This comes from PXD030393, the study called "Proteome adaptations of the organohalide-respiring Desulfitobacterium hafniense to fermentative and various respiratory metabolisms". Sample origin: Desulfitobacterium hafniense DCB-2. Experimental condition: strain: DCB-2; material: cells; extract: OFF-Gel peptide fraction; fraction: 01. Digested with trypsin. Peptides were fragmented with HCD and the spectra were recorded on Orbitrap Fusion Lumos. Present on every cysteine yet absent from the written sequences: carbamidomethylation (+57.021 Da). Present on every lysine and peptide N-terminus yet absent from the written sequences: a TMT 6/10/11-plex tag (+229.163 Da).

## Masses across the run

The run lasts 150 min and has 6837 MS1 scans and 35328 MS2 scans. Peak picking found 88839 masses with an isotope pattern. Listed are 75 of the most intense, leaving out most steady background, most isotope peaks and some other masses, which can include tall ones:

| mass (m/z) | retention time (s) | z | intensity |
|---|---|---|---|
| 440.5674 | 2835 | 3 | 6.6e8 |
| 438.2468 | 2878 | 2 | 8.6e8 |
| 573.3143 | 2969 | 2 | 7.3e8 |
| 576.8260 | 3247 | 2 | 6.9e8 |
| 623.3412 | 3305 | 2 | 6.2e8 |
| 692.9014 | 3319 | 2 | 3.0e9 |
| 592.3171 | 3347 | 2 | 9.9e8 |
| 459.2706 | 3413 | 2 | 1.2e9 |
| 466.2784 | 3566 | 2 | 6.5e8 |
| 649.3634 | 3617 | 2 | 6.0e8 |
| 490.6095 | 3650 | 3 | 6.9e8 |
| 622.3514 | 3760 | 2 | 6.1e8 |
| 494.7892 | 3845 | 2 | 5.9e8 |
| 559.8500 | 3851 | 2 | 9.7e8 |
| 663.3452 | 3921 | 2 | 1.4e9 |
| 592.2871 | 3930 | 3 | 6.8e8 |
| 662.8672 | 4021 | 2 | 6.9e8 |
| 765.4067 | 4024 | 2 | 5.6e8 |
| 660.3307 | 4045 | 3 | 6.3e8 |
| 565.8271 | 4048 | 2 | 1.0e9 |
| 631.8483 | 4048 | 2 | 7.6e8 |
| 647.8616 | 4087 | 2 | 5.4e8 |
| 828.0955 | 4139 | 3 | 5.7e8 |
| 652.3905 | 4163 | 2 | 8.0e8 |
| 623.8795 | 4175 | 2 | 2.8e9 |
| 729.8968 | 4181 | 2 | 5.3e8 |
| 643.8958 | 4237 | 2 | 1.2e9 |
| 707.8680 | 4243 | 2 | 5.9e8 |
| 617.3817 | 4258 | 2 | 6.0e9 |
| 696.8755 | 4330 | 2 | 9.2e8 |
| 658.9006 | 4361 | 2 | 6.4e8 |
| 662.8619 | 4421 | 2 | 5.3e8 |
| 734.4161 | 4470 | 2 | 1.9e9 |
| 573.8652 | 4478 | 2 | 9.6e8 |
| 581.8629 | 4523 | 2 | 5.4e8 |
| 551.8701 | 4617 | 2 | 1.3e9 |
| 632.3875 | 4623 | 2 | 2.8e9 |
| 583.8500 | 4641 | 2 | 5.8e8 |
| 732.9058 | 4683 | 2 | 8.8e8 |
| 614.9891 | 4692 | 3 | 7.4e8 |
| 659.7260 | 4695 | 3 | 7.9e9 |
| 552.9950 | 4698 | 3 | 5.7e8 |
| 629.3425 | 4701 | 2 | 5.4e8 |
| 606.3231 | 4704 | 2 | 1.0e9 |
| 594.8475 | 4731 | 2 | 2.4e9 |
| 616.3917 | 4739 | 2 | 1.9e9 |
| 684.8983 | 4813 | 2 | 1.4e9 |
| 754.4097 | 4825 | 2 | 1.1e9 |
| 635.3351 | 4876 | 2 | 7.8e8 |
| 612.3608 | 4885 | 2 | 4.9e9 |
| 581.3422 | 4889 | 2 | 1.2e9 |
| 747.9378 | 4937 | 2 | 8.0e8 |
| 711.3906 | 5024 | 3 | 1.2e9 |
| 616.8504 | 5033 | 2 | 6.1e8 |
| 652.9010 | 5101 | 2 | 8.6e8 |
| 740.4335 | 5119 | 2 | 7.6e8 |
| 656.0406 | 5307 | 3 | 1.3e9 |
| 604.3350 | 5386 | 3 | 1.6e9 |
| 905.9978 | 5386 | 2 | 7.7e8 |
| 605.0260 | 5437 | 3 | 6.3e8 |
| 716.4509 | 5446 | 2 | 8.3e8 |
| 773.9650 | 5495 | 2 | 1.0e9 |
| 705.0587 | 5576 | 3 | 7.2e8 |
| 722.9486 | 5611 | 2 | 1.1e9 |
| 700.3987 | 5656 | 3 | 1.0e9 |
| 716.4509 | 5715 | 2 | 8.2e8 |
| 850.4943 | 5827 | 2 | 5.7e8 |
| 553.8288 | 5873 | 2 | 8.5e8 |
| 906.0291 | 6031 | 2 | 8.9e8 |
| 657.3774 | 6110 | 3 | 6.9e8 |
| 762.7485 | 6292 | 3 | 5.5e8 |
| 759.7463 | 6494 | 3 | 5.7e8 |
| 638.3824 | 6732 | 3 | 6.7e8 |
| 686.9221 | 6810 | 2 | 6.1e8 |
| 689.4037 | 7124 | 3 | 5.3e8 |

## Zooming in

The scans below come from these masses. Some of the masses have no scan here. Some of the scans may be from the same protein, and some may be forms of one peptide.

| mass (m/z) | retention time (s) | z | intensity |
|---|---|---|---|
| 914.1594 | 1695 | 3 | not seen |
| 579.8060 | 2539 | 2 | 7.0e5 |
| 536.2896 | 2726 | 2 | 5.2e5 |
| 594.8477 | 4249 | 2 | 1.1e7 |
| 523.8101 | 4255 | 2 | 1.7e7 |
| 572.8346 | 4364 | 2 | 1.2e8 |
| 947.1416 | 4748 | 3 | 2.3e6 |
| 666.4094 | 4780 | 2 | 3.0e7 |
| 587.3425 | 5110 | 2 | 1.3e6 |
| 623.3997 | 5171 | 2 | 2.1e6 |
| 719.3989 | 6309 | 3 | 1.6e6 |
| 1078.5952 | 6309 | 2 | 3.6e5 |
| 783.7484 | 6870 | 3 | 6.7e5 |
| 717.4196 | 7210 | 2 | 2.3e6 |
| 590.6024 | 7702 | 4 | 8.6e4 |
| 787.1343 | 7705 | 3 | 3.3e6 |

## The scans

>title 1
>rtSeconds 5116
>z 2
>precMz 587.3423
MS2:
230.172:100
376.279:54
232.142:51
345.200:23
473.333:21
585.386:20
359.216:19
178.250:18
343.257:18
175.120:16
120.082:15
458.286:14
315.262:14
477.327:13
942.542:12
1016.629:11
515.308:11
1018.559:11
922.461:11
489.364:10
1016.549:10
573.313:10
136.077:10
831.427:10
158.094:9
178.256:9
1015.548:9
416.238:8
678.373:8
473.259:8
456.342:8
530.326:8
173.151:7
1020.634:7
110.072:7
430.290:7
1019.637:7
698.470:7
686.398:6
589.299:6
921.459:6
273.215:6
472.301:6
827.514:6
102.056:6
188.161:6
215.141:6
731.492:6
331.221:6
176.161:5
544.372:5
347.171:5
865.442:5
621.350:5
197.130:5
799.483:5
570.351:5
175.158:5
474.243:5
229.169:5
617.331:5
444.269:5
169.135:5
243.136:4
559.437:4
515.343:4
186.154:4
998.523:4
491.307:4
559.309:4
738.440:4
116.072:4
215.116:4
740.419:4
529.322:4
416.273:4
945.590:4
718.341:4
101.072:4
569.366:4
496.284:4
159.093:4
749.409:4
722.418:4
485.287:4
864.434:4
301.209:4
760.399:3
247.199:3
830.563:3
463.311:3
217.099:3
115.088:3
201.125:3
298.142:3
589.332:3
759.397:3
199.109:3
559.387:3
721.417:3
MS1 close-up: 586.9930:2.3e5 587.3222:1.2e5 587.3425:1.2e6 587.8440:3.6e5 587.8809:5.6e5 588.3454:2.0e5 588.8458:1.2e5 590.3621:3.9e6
Fragment assignments:
102.056,Imm-E
158.094,y1-NH3
175.120,y1
215.116,y2-NH3
230.172,tag ion
232.142,y2
315.262,a1
343.257,b1
347.171,y3
456.342,b2
585.386,b3
589.299,y5
698.470,b4
718.341,y6
827.514,b5
831.427,y7
942.542,b6
Candidate: ILELEDGR [very high]
Protein: ABC transporter related (Dhaf_1085, B8FZS1)

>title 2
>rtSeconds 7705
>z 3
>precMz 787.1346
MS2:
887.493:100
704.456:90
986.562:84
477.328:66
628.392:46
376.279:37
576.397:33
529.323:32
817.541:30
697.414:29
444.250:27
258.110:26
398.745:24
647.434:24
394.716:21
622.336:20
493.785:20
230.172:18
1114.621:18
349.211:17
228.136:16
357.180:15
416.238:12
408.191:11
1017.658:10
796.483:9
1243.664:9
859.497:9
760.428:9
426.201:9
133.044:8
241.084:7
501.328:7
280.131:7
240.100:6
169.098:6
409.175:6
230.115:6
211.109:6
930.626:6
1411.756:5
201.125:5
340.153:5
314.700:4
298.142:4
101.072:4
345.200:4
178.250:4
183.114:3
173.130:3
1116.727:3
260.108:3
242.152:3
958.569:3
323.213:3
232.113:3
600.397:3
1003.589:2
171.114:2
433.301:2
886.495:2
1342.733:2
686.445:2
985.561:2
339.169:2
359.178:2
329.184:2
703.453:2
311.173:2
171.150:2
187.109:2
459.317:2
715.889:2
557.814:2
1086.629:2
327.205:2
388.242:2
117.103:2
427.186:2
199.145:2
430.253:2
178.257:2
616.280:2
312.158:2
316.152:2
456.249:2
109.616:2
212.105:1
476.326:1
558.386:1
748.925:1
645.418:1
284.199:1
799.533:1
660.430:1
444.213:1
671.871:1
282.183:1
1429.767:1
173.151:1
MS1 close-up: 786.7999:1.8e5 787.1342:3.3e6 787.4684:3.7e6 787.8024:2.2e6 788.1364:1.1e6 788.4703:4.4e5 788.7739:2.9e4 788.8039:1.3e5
Fragment assignments:
101.072,Imm-Q
133.044,Imm-C(cam)
169.098,VS-H2O internal
171.114,LG internal
171.150,VV-CO internal
173.130,SL-CO internal
183.114,SL-H2O internal
187.109,VS internal
199.145,VV internal
201.125,SL internal
228.136,VQ internal
230.115,QE-CO internal
230.172,tag ion
232.113,VC-CO internal
240.100,QE-H2O internal
242.152,LGA internal
258.110,QE internal
260.108,VC internal
284.199,AIV internal
298.142,EVS-H2O internal
316.152,EVS internal
327.205,VVQ internal
329.184,GAVT internal
339.169,VQE-H2O internal
345.200,b1
357.180,VQE internal
359.178,VCV internal
376.279,y1
388.242,a2
416.238,b2
444.213,QEVS internal
456.249,VVQE internal
459.317,y2-H2O
477.328,y2
501.328,a3
529.323,b3
558.386,y3-H2O
576.397,y3
600.397,a4
628.392,b4
647.434,y4
686.445,y5-H2O
704.456,y5
799.533,y6-H2O
817.541,y6
859.497,a6
887.493,b6
930.626,y7
958.569,a7
986.562,b7
1017.658,y8
1086.629,a8
1114.621,b8
1116.727,y9
1243.664,b9
1342.733,b10
1411.756,b11-H2O
1429.767,b11
Candidate: DAIVCVVQEVSLLGAVTK [very high]
Protein: Stage 0 sporulation protein A homolog (Dhaf_3481, B8FQ38)

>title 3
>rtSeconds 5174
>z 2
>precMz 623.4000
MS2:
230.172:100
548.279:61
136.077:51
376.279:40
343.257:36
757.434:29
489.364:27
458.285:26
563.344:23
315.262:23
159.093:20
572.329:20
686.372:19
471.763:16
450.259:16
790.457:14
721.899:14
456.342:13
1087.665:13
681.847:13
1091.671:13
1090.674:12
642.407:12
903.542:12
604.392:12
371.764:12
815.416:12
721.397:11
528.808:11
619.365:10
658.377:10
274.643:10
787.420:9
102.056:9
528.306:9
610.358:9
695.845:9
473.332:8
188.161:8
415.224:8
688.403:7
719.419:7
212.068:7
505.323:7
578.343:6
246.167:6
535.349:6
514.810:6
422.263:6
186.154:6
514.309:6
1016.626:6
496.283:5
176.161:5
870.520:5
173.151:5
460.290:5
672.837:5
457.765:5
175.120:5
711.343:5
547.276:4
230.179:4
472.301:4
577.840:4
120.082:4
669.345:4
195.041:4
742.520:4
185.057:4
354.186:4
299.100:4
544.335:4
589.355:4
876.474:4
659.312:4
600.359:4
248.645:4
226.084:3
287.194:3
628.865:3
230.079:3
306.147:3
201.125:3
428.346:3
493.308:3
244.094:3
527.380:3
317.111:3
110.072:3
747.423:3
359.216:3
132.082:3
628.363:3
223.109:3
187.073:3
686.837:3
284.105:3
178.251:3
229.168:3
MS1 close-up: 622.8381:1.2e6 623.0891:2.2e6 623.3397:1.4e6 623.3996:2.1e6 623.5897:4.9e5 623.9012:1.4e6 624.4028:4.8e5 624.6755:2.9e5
Fragment assignments:
230.172,tag ion
315.262,a1
343.257,b1
376.279,y1
428.346,a2
456.342,b2
489.364,y2
527.380,b3
604.392,y3
642.407,b4
719.419,y4
757.434,b5
790.457,y5
870.520,b6
903.542,y6
Candidate: LIADDIK [very high]
Protein: ABC-type phosphate transport system periplasmic component-like protein (Dhaf_1989, B8FRB3)

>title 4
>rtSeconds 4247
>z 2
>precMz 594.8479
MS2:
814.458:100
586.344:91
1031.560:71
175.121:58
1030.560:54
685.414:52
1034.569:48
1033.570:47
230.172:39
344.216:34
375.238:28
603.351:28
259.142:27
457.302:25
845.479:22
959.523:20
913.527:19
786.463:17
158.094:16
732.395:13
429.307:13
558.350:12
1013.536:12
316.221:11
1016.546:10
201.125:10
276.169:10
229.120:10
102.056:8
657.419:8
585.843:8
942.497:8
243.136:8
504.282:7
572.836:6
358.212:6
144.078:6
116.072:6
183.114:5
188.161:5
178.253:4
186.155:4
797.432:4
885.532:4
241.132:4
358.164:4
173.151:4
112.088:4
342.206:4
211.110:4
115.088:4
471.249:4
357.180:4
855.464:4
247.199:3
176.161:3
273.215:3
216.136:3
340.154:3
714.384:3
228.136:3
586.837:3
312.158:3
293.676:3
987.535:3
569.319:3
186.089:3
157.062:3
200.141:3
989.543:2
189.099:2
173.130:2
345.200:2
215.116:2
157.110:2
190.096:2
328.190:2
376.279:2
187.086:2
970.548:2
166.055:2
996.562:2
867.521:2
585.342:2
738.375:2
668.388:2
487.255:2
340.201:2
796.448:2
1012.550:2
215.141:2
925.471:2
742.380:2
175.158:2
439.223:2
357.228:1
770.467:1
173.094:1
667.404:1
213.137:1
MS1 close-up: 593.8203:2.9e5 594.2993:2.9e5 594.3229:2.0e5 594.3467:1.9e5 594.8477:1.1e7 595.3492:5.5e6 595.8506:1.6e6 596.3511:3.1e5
Fragment assignments:
102.056,Imm-E
112.088,Imm-R-NH3
157.110,y1-H2O
158.094,y1-NH3
173.130,VT-CO internal
175.121,y1
183.114,VT-H2O internal
201.125,VT internal
211.110,EV-H2O internal
215.141,LE-CO internal
229.120,EV internal
230.172,tag ion
243.136,LE internal
259.142,y2-NH3
276.169,y2
316.221,a1
328.190,VEV internal
340.154,EVE-H2O internal
342.206,LEV internal
344.216,b1
357.228,y3-H2O
358.164,EVE internal
358.212,y3-NH3
375.238,y3
429.307,a2
457.302,b2
471.249,LEVE internal
487.255,y4-NH3
504.282,y4
558.350,a3
569.319,b3-NH3
585.342,y5-H2O
585.843,precursor-H2O++
586.344,b3
603.351,y5
657.419,a4
667.404,b4-H2O
668.388,b4-NH3
685.414,b4
714.384,y6-H2O
732.395,y6
786.463,a5
796.448,b5-H2O
797.432,b5-NH3
814.458,b5
845.479,y7
885.532,a6
913.527,b6
996.562,b7-H2O
Candidate: NLEVEVTR [very high]
Protein: Stage 0 sporulation protein A homolog (Dhaf_3481, B8FQ38)

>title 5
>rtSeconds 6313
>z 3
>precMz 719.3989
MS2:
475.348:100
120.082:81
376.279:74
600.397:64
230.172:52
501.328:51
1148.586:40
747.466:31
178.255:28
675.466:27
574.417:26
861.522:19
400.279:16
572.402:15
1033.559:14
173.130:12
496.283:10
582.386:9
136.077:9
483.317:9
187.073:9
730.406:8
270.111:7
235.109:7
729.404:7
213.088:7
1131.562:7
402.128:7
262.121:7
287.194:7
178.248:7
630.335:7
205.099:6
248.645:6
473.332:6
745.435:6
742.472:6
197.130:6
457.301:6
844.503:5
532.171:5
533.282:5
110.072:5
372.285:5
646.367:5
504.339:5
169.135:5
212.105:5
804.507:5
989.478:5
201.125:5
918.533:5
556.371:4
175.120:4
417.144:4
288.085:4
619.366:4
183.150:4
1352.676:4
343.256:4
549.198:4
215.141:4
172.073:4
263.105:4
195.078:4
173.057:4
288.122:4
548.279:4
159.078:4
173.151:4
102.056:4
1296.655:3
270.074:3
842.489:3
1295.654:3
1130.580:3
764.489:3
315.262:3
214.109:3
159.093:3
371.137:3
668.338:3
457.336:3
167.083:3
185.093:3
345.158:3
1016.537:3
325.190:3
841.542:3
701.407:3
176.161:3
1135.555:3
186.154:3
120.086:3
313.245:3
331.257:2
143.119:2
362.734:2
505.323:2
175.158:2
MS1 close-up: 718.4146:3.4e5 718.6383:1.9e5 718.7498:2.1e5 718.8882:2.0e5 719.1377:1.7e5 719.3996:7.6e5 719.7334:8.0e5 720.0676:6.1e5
Fragment assignments:
102.056,Imm-E
120.082,Imm-F
159.078,GE-CO internal
172.073,NG internal
173.057,GD internal
173.130,TV-CO internal
187.073,GE internal
197.130,LT-H2O internal
201.125,TV internal
205.099,FG internal
215.141,LT internal
230.172,tag ion
235.109,DF-CO internal
262.121,FN internal
263.105,DF internal
270.111,GET-H2O internal
287.194,b1
288.085,GDD internal
288.122,GET internal
372.285,a2
376.279,y1
400.279,b2
402.128,NGDD internal
457.336,y2-H2O
473.332,a3
475.348,y2
483.317,b3-H2O
501.328,b3
572.402,a4
574.417,y3
582.386,b4-H2O
600.397,b4
675.466,y4
747.466,b5
804.507,y5
844.503,y6-NH3
918.533,b7
1016.537,b8-NH3
1033.559,b8
1130.580,b9-H2O
1131.562,b9-NH3
1148.586,b9
1295.654,b10
1296.655,b10 iso1
1352.676,b11
Candidate: GLTVFNGDDFGETVVK [very high]
Protein: YibE/F family protein (Dhaf_4236, B8FUH3)

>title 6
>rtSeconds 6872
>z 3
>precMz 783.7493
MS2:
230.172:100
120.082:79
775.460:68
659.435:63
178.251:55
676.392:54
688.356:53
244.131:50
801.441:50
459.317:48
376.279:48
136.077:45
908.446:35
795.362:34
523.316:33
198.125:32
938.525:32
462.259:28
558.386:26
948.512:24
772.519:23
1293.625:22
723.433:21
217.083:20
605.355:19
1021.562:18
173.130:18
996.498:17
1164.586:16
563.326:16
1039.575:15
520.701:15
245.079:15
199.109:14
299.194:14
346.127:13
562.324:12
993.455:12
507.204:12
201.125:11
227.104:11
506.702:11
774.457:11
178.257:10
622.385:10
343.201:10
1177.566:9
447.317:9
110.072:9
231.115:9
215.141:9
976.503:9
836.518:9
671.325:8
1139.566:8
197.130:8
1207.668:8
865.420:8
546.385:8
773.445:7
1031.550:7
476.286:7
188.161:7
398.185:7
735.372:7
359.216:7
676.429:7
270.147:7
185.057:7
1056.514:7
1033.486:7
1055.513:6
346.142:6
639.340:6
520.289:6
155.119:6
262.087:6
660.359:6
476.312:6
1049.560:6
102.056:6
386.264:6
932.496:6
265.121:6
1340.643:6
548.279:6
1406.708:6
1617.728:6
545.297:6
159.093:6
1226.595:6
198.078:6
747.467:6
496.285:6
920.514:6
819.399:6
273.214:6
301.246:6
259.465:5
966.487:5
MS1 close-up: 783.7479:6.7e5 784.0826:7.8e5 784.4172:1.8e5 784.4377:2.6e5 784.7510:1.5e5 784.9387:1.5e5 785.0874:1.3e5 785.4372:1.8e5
Fragment assignments: none made
Candidate: no confident match

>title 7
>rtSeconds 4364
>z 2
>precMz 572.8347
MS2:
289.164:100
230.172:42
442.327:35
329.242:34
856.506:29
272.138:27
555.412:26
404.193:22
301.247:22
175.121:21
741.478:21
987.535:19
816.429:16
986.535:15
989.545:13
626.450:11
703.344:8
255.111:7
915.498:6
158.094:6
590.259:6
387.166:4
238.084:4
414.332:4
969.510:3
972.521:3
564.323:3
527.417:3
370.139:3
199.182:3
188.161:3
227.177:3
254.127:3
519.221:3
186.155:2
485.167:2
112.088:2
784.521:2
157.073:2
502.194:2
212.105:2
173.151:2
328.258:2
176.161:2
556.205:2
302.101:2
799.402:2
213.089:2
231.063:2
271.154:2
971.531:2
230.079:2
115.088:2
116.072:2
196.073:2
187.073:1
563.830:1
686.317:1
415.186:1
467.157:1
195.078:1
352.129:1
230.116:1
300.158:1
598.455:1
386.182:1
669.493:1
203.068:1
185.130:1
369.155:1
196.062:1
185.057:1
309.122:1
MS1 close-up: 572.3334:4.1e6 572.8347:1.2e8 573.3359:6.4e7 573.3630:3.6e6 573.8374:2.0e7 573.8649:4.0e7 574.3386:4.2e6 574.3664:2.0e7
Fragment assignments:
112.088,Imm-R-NH3
158.094,y1-NH3
175.121,y1
185.130,LA internal
187.073,AD internal
199.182,LL-CO internal
203.068,DD-CO internal
227.177,LL internal
230.079,DN internal
230.172,tag ion
231.063,DD internal
271.154,y2-H2O
272.138,y2-NH3
289.164,y2
300.158,LAD internal
301.247,a1
302.101,ADD internal
329.242,b1
386.182,y3-H2O
387.166,y3-NH3
404.193,y3
414.332,a2
415.186,LADD internal
442.327,b2
502.194,y4-NH3
519.221,y4
527.417,a3
555.412,b3
563.830,precursor-H2O++
564.323,precursor-NH3++
590.259,y5
598.455,a4
626.450,b4
686.317,y6-NH3
703.344,y6
741.478,b5
799.402,y7-NH3
816.429,y7
856.506,b6
Candidate: VLLADDNR [very high]
Protein: Stage 0 sporulation protein A homolog (Dhaf_3481, B8FQ38)

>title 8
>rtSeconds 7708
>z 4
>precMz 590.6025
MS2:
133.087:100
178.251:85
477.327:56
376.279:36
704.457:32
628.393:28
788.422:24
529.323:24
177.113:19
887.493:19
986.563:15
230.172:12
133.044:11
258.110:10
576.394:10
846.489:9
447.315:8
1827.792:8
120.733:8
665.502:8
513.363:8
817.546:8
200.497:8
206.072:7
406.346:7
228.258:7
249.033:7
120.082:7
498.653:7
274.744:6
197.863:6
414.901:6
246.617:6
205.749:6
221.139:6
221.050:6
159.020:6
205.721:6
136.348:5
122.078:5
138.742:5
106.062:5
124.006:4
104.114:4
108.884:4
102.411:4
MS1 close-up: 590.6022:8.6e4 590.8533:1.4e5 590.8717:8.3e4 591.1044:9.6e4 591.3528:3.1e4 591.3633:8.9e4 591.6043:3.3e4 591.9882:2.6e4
Same neutral mass as scan 2, in a different charge state and at about the same time. Recurring here: scan 2's b4, b6, b7, y1, y2, y3, y5 and y6.
Fragment assignments:
133.044,Imm-C(cam)
230.172,tag ion
376.279,y1
477.327,y2
529.323,b3
576.394,y3
628.393,b4
704.457,y5
788.422,b5
817.546,y6
887.493,b6
986.563,b7
Candidate: DAIVCVVQEVSLLGAVTK [very high]
Protein: Stage 0 sporulation protein A homolog (Dhaf_3481, B8FQ38)

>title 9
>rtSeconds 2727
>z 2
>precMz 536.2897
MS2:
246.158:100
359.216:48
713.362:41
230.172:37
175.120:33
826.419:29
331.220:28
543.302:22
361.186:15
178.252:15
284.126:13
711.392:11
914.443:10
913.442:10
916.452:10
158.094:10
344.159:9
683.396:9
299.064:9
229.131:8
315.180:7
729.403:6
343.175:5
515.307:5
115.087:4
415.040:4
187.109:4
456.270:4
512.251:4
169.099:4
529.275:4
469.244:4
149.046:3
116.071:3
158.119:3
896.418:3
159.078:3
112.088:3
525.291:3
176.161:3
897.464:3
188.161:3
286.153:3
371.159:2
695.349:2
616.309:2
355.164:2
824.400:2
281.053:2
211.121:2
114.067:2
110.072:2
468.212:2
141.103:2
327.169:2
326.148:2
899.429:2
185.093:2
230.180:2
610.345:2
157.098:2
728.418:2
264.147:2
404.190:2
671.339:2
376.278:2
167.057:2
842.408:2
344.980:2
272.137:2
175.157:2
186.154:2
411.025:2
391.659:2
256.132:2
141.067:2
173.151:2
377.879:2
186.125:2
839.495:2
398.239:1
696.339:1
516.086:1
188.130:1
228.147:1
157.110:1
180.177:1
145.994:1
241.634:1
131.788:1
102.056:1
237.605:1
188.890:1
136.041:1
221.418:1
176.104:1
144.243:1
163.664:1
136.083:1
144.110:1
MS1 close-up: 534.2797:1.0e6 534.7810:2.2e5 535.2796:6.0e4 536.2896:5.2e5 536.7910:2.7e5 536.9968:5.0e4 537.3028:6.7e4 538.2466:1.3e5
Fragment assignments:
102.056,Imm-E
112.088,Imm-R-NH3
141.103,PA-CO internal
157.098,SP-CO internal
157.110,y1-H2O
158.094,y1-NH3
169.099,PA internal
175.120,y1
185.093,SP internal
228.147,y2-H2O
229.131,y2-NH3
230.172,tag ion
246.158,y2
256.132,SPA internal
284.126,PAD internal
331.220,a1
359.216,b1
371.159,PADS internal
456.270,b2
468.212,PADSP internal
616.309,y6
695.349,y7-H2O
696.339,y7-NH3
713.362,y7
826.419,b6
897.464,b7
Candidate: EPADSPAR [moderate]
Protein: ABC-type phosphate transport system periplasmic component-like protein (Dhaf_1989, B8FRB3), if the peptide is right

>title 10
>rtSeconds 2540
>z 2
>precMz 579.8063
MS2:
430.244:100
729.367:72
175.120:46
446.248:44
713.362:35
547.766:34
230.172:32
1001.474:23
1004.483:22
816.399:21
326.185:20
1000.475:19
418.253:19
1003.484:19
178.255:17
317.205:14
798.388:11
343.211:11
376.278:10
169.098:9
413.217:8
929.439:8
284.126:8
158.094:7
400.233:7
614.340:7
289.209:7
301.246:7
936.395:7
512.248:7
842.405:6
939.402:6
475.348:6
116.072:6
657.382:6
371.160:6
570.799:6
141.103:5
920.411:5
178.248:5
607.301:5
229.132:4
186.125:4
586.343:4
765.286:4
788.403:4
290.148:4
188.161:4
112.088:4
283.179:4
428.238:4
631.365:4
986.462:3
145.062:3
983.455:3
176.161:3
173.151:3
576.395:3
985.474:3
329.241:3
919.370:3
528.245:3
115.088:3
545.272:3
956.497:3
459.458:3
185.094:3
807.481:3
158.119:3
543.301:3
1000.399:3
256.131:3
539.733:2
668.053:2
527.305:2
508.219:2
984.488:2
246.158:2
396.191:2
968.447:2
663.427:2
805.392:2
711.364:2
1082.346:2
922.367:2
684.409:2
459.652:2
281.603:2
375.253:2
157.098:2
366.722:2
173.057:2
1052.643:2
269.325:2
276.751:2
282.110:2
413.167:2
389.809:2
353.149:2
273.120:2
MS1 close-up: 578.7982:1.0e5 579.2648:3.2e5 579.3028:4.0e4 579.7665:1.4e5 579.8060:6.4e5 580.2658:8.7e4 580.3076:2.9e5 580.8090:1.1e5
Fragment assignments:
112.088,Imm-R-NH3
141.103,PA-CO internal
157.098,SP-CO internal
158.094,y1-NH3
169.098,PA internal
175.120,y1
185.094,SP internal
229.132,y2-NH3
230.172,tag ion
246.158,y2
256.131,SPA internal
284.126,PAD internal
289.209,a1
317.205,b1
326.185,y3-NH3
343.211,y3
371.160,PADS internal
413.167,EPAD internal
413.217,y4-NH3
418.253,a2
428.238,b2-H2O
430.244,y4
446.248,b2
528.245,y5-NH3
543.301,b3
545.272,y5
570.799,precursor-H2O++
586.343,a4
614.340,b4
713.362,y7
729.367,b5
788.403,a6
798.388,b6-H2O
816.399,b6
842.405,y8
956.497,a8
984.488,b8
Candidate: SEPADSPAR [very high]
Protein: ABC-type phosphate transport system periplasmic component-like protein (Dhaf_1989, B8FRB3)

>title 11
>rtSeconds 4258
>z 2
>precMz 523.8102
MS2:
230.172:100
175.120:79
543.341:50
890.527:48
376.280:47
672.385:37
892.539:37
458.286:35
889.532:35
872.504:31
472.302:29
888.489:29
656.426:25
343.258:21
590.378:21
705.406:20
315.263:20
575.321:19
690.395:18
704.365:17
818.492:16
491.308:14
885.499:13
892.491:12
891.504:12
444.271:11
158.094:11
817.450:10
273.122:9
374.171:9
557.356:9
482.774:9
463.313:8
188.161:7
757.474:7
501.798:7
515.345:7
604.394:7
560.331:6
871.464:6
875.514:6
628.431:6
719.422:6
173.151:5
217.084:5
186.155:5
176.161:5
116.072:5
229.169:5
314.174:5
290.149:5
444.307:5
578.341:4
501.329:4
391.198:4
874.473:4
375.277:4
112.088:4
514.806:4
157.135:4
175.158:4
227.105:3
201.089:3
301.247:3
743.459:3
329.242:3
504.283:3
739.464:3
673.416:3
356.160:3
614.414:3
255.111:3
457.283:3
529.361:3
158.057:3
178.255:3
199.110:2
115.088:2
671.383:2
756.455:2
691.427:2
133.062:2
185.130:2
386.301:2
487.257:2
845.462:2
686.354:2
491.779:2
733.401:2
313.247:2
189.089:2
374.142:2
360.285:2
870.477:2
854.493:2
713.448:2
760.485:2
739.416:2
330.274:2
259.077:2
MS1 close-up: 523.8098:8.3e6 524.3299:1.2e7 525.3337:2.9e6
Fragment assignments:
112.088,Imm-R-NH3
158.094,y1-NH3
175.120,y1
230.172,tag ion
273.122,y2-NH3
290.149,y2
314.174,EAI internal
315.263,a1
343.258,b1
374.171,y3-NH3
391.198,y3
444.307,a2
472.302,b2
487.257,y4-NH3
504.283,y4
514.806,precursor-H2O++
515.345,a3
543.341,b3
575.321,y5
628.431,a4
656.426,b4
686.354,y6-H2O
704.365,y6
739.464,b5-H2O
757.474,b5
854.493,b6-H2O
872.504,b6
Candidate: IEAITDR [very high]
Protein: YibE/F family protein (Dhaf_4236, B8FUH3)

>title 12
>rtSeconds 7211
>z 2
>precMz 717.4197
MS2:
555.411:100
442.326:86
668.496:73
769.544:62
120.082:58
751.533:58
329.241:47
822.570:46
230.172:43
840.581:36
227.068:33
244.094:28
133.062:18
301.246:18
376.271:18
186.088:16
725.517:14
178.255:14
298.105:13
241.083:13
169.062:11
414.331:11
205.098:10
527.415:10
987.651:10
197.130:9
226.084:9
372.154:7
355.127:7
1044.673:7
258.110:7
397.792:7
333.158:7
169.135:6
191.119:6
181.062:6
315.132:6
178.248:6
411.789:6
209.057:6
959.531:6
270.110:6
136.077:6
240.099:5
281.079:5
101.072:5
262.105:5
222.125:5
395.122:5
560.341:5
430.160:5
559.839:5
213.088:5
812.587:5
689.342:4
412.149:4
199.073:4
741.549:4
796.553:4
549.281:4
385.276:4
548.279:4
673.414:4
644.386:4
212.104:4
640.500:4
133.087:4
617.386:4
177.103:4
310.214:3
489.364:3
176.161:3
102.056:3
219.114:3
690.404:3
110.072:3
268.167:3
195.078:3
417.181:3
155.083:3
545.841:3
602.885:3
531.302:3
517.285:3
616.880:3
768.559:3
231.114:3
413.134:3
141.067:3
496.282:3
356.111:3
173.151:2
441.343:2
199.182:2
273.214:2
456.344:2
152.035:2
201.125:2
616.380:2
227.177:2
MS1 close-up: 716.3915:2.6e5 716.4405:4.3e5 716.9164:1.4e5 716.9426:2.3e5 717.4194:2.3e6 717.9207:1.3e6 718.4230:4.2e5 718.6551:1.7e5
Fragment assignments:
101.072,Imm-Q
102.056,Imm-E
120.082,Imm-F
133.062,y1
177.103,FG-CO internal
186.088,GQ internal
191.119,AF-CO internal
199.182,II-CO internal
205.098,FG internal
219.114,AF internal
227.177,II internal
230.172,tag ion
240.099,QE-H2O internal
244.094,y2-H2O
258.110,QE internal
262.105,y2
301.246,a1
315.132,GQE internal
329.241,b1
333.158,FGQ internal
372.154,y3-H2O
414.331,a2
430.160,y4-NH3
442.326,b2
527.415,a3
555.411,b3
640.500,a4
668.496,b4
741.549,a5
751.533,b5-H2O
769.544,b5
812.587,a6
822.570,b6-H2O
840.581,b6
987.651,b7
1044.673,b8
Candidate: VIILTAFGQEN [very high]
Protein: Stage 0 sporulation protein A homolog (Dhaf_3481, B8FQ38)

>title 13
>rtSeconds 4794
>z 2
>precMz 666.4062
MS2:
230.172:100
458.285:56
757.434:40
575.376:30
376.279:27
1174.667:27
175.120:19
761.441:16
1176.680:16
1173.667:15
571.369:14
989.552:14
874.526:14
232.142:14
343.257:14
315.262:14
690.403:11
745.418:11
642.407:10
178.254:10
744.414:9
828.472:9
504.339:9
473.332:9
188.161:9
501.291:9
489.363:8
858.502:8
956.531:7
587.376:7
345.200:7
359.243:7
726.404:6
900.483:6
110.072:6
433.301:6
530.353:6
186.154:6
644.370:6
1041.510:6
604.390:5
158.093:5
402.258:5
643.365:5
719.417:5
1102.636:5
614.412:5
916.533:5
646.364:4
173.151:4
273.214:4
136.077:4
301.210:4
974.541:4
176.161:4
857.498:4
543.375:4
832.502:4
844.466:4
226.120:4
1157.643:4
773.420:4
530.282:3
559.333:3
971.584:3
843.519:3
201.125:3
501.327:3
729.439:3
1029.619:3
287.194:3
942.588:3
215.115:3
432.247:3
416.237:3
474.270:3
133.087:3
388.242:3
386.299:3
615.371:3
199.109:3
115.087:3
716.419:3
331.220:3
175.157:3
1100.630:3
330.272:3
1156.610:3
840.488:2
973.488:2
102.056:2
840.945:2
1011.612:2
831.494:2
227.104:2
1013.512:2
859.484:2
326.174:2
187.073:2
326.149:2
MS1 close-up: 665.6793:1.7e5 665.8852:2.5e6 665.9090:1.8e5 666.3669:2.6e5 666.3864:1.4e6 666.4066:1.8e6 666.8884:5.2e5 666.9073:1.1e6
Fragment assignments:
230.172,tag ion
315.262,a1
343.257,b1
376.279,y1
458.285,b2
504.339,y2
543.375,a3
571.369,b3
575.376,y3
614.412,a4
642.407,b4
690.403,y4
729.439,a5
744.414,y5-NH3
757.434,b5
761.441,y5
828.472,b6
857.498,y6-NH3
874.526,y6
956.531,b7
989.552,y7
Candidate: LDIADAQK [very high]
Protein: ABC transporter related (Dhaf_1085, B8FZS1)

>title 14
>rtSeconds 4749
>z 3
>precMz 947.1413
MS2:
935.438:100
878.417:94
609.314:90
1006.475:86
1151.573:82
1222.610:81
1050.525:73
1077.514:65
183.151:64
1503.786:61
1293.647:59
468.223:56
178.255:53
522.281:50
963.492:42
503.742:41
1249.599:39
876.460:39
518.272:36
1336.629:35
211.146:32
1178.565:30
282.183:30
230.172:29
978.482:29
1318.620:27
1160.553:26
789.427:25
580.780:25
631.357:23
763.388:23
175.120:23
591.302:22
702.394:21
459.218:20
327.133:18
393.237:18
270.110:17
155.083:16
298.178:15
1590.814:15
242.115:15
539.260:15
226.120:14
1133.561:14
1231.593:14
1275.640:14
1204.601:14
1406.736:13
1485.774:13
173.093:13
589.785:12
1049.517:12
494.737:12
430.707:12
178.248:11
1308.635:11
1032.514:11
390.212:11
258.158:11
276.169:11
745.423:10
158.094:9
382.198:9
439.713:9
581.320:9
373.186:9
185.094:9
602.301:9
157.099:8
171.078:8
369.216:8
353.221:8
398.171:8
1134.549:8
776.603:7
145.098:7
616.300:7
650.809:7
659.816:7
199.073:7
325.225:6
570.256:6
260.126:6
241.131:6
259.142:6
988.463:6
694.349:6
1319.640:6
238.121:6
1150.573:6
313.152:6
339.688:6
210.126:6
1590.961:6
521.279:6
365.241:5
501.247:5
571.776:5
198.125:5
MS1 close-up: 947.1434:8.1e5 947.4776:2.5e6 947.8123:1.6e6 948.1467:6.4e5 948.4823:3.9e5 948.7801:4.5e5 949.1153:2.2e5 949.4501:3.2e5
Fragment assignments:
145.098,AT-CO internal
155.083,PG internal
157.099,SP-CO internal
158.094,y1-NH3
173.093,AT internal
175.120,y1
183.151,PI-CO internal
185.094,SP internal
211.146,PI internal
230.172,tag ion
242.115,SPG internal
258.158,y2-H2O
259.142,y2-NH3
260.126,TAS internal
270.110,PGN[Deamidated] internal
276.169,y2
282.183,PIA internal
298.178,SPI internal
327.133,PGN[Deamidated]G internal
353.221,PIAA internal
365.241,a1
369.216,ASPI internal
373.186,y3-NH3
390.212,y3
393.237,b1
398.171,PGN[Deamidated]GA internal
501.247,y5-NH3
518.272,y5
522.281,b2
581.320,a3
591.302,b3-H2O
609.314,b3
631.357,y6
702.394,y7
763.388,b5
789.427,y8
876.460,y9
878.417,b6
935.438,b7
963.492,y10
978.482,a8
988.463,b8-H2O
1006.475,b8
1032.514,y11-H2O
1049.517,a9
1050.525,y11
1077.514,b9
1133.561,y12-H2O
1134.549,y12-NH3
1150.573,y26-H2O++
1151.573,y12
1160.553,b10-H2O
1178.565,b10
1204.601,y13-H2O
1222.610,y13
1231.593,b11-H2O
1249.599,b11
1275.640,y14-H2O
1293.647,y14
1308.635,a12
1318.620,b12-H2O
1336.629,b12
1406.736,y15
1485.774,y16-H2O
1503.786,y16
1590.814,y17
Candidate: YESPGN[Deamidated]GAATASPIAATSSSSALGANTR [low] / YESPGN[Deamidated]GAATASPIAATSSSSAIGANTR [low]
The I/L forms fit the peaks equally well.
Protein: Stage 0 sporulation protein A homolog (Dhaf_3481, B8FQ38)

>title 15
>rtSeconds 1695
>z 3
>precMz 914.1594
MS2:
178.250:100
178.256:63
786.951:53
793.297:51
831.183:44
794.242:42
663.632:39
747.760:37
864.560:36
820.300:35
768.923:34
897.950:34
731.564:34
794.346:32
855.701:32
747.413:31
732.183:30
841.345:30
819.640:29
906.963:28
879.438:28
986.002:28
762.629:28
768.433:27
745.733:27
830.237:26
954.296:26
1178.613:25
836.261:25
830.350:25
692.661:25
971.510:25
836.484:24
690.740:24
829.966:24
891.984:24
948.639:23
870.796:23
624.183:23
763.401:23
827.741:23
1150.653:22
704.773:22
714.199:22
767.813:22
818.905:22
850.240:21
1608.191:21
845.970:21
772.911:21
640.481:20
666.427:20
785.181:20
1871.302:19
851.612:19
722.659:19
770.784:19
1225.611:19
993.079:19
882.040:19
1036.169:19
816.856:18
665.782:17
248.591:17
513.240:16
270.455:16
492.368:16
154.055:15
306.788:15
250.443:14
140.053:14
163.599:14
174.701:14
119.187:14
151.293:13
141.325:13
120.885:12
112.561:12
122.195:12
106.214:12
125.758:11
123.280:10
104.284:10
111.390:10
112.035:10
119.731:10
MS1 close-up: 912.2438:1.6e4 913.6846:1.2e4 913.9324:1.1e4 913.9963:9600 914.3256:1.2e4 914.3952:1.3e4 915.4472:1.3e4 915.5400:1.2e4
Fragment assignments: none made
Candidate: no confident match

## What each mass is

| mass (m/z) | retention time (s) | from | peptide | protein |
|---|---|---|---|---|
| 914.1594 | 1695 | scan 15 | unknown | - |
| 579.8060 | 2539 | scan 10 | SEPADSPAR | ABC-type phosphate transport system periplasmic component-like protein (B8FRB3) |
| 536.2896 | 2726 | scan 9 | EPADSPAR (uncertain) | ABC-type phosphate transport system periplasmic component-like protein (B8FRB3), if the peptide is right |
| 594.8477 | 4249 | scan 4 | NLEVEVTR | Stage 0 sporulation protein A homolog (B8FQ38) |
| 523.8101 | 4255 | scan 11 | IEAITDR | YibE/F family protein (B8FUH3) |
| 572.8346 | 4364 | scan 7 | VLLADDNR | Stage 0 sporulation protein A homolog (B8FQ38) |
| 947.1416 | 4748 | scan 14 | YESPGN[Deamidated]GAATASPIAATSSSSALGANTR (I or L uncertain) | Stage 0 sporulation protein A homolog (B8FQ38) |
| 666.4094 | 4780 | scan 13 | LDIADAQK | ABC transporter related (B8FZS1) |
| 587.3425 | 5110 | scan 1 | ILELEDGR | ABC transporter related (B8FZS1) |
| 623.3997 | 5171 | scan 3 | LIADDIK | ABC-type phosphate transport system periplasmic component-like protein (B8FRB3) |
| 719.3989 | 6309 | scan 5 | GLTVFNGDDFGETVVK | YibE/F family protein (B8FUH3) |
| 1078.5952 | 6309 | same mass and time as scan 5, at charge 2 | GLTVFNGDDFGETVVK | YibE/F family protein (B8FUH3) |
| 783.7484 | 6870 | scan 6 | unknown | - |
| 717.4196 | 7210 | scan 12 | VIILTAFGQEN | Stage 0 sporulation protein A homolog (B8FQ38) |
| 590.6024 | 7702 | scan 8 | DAIVCVVQEVSLLGAVTK | Stage 0 sporulation protein A homolog (B8FQ38) |
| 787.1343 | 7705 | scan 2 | DAIVCVVQEVSLLGAVTK | Stage 0 sporulation protein A homolog (B8FQ38) |

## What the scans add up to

- Scans 1 and 13: 2 peptides of ABC transporter related (Dhaf_1085, B8FZS1). These scans cover residues 148-155 and 259-266 of its 534 residues.
- Scans 2, 4, 7, 8, 12 and 14: 5 peptides of Stage 0 sporulation protein A homolog (Dhaf_3481, B8FQ38). These scans cover residues 7-14, 81-91, 130-165 and 184-201 of its 272 residues.
- Scans 3 and 10: 2 peptides of ABC-type phosphate transport system periplasmic component-like protein (Dhaf_1989, B8FRB3). These scans cover residues 255-263 and 493-499 of its 630 residues. Scan 9 may belong here too.
- Scans 5 and 11: 2 peptides of YibE/F family protein (Dhaf_4236, B8FUH3). These scans cover residues 44-59 and 62-68 of its 409 residues.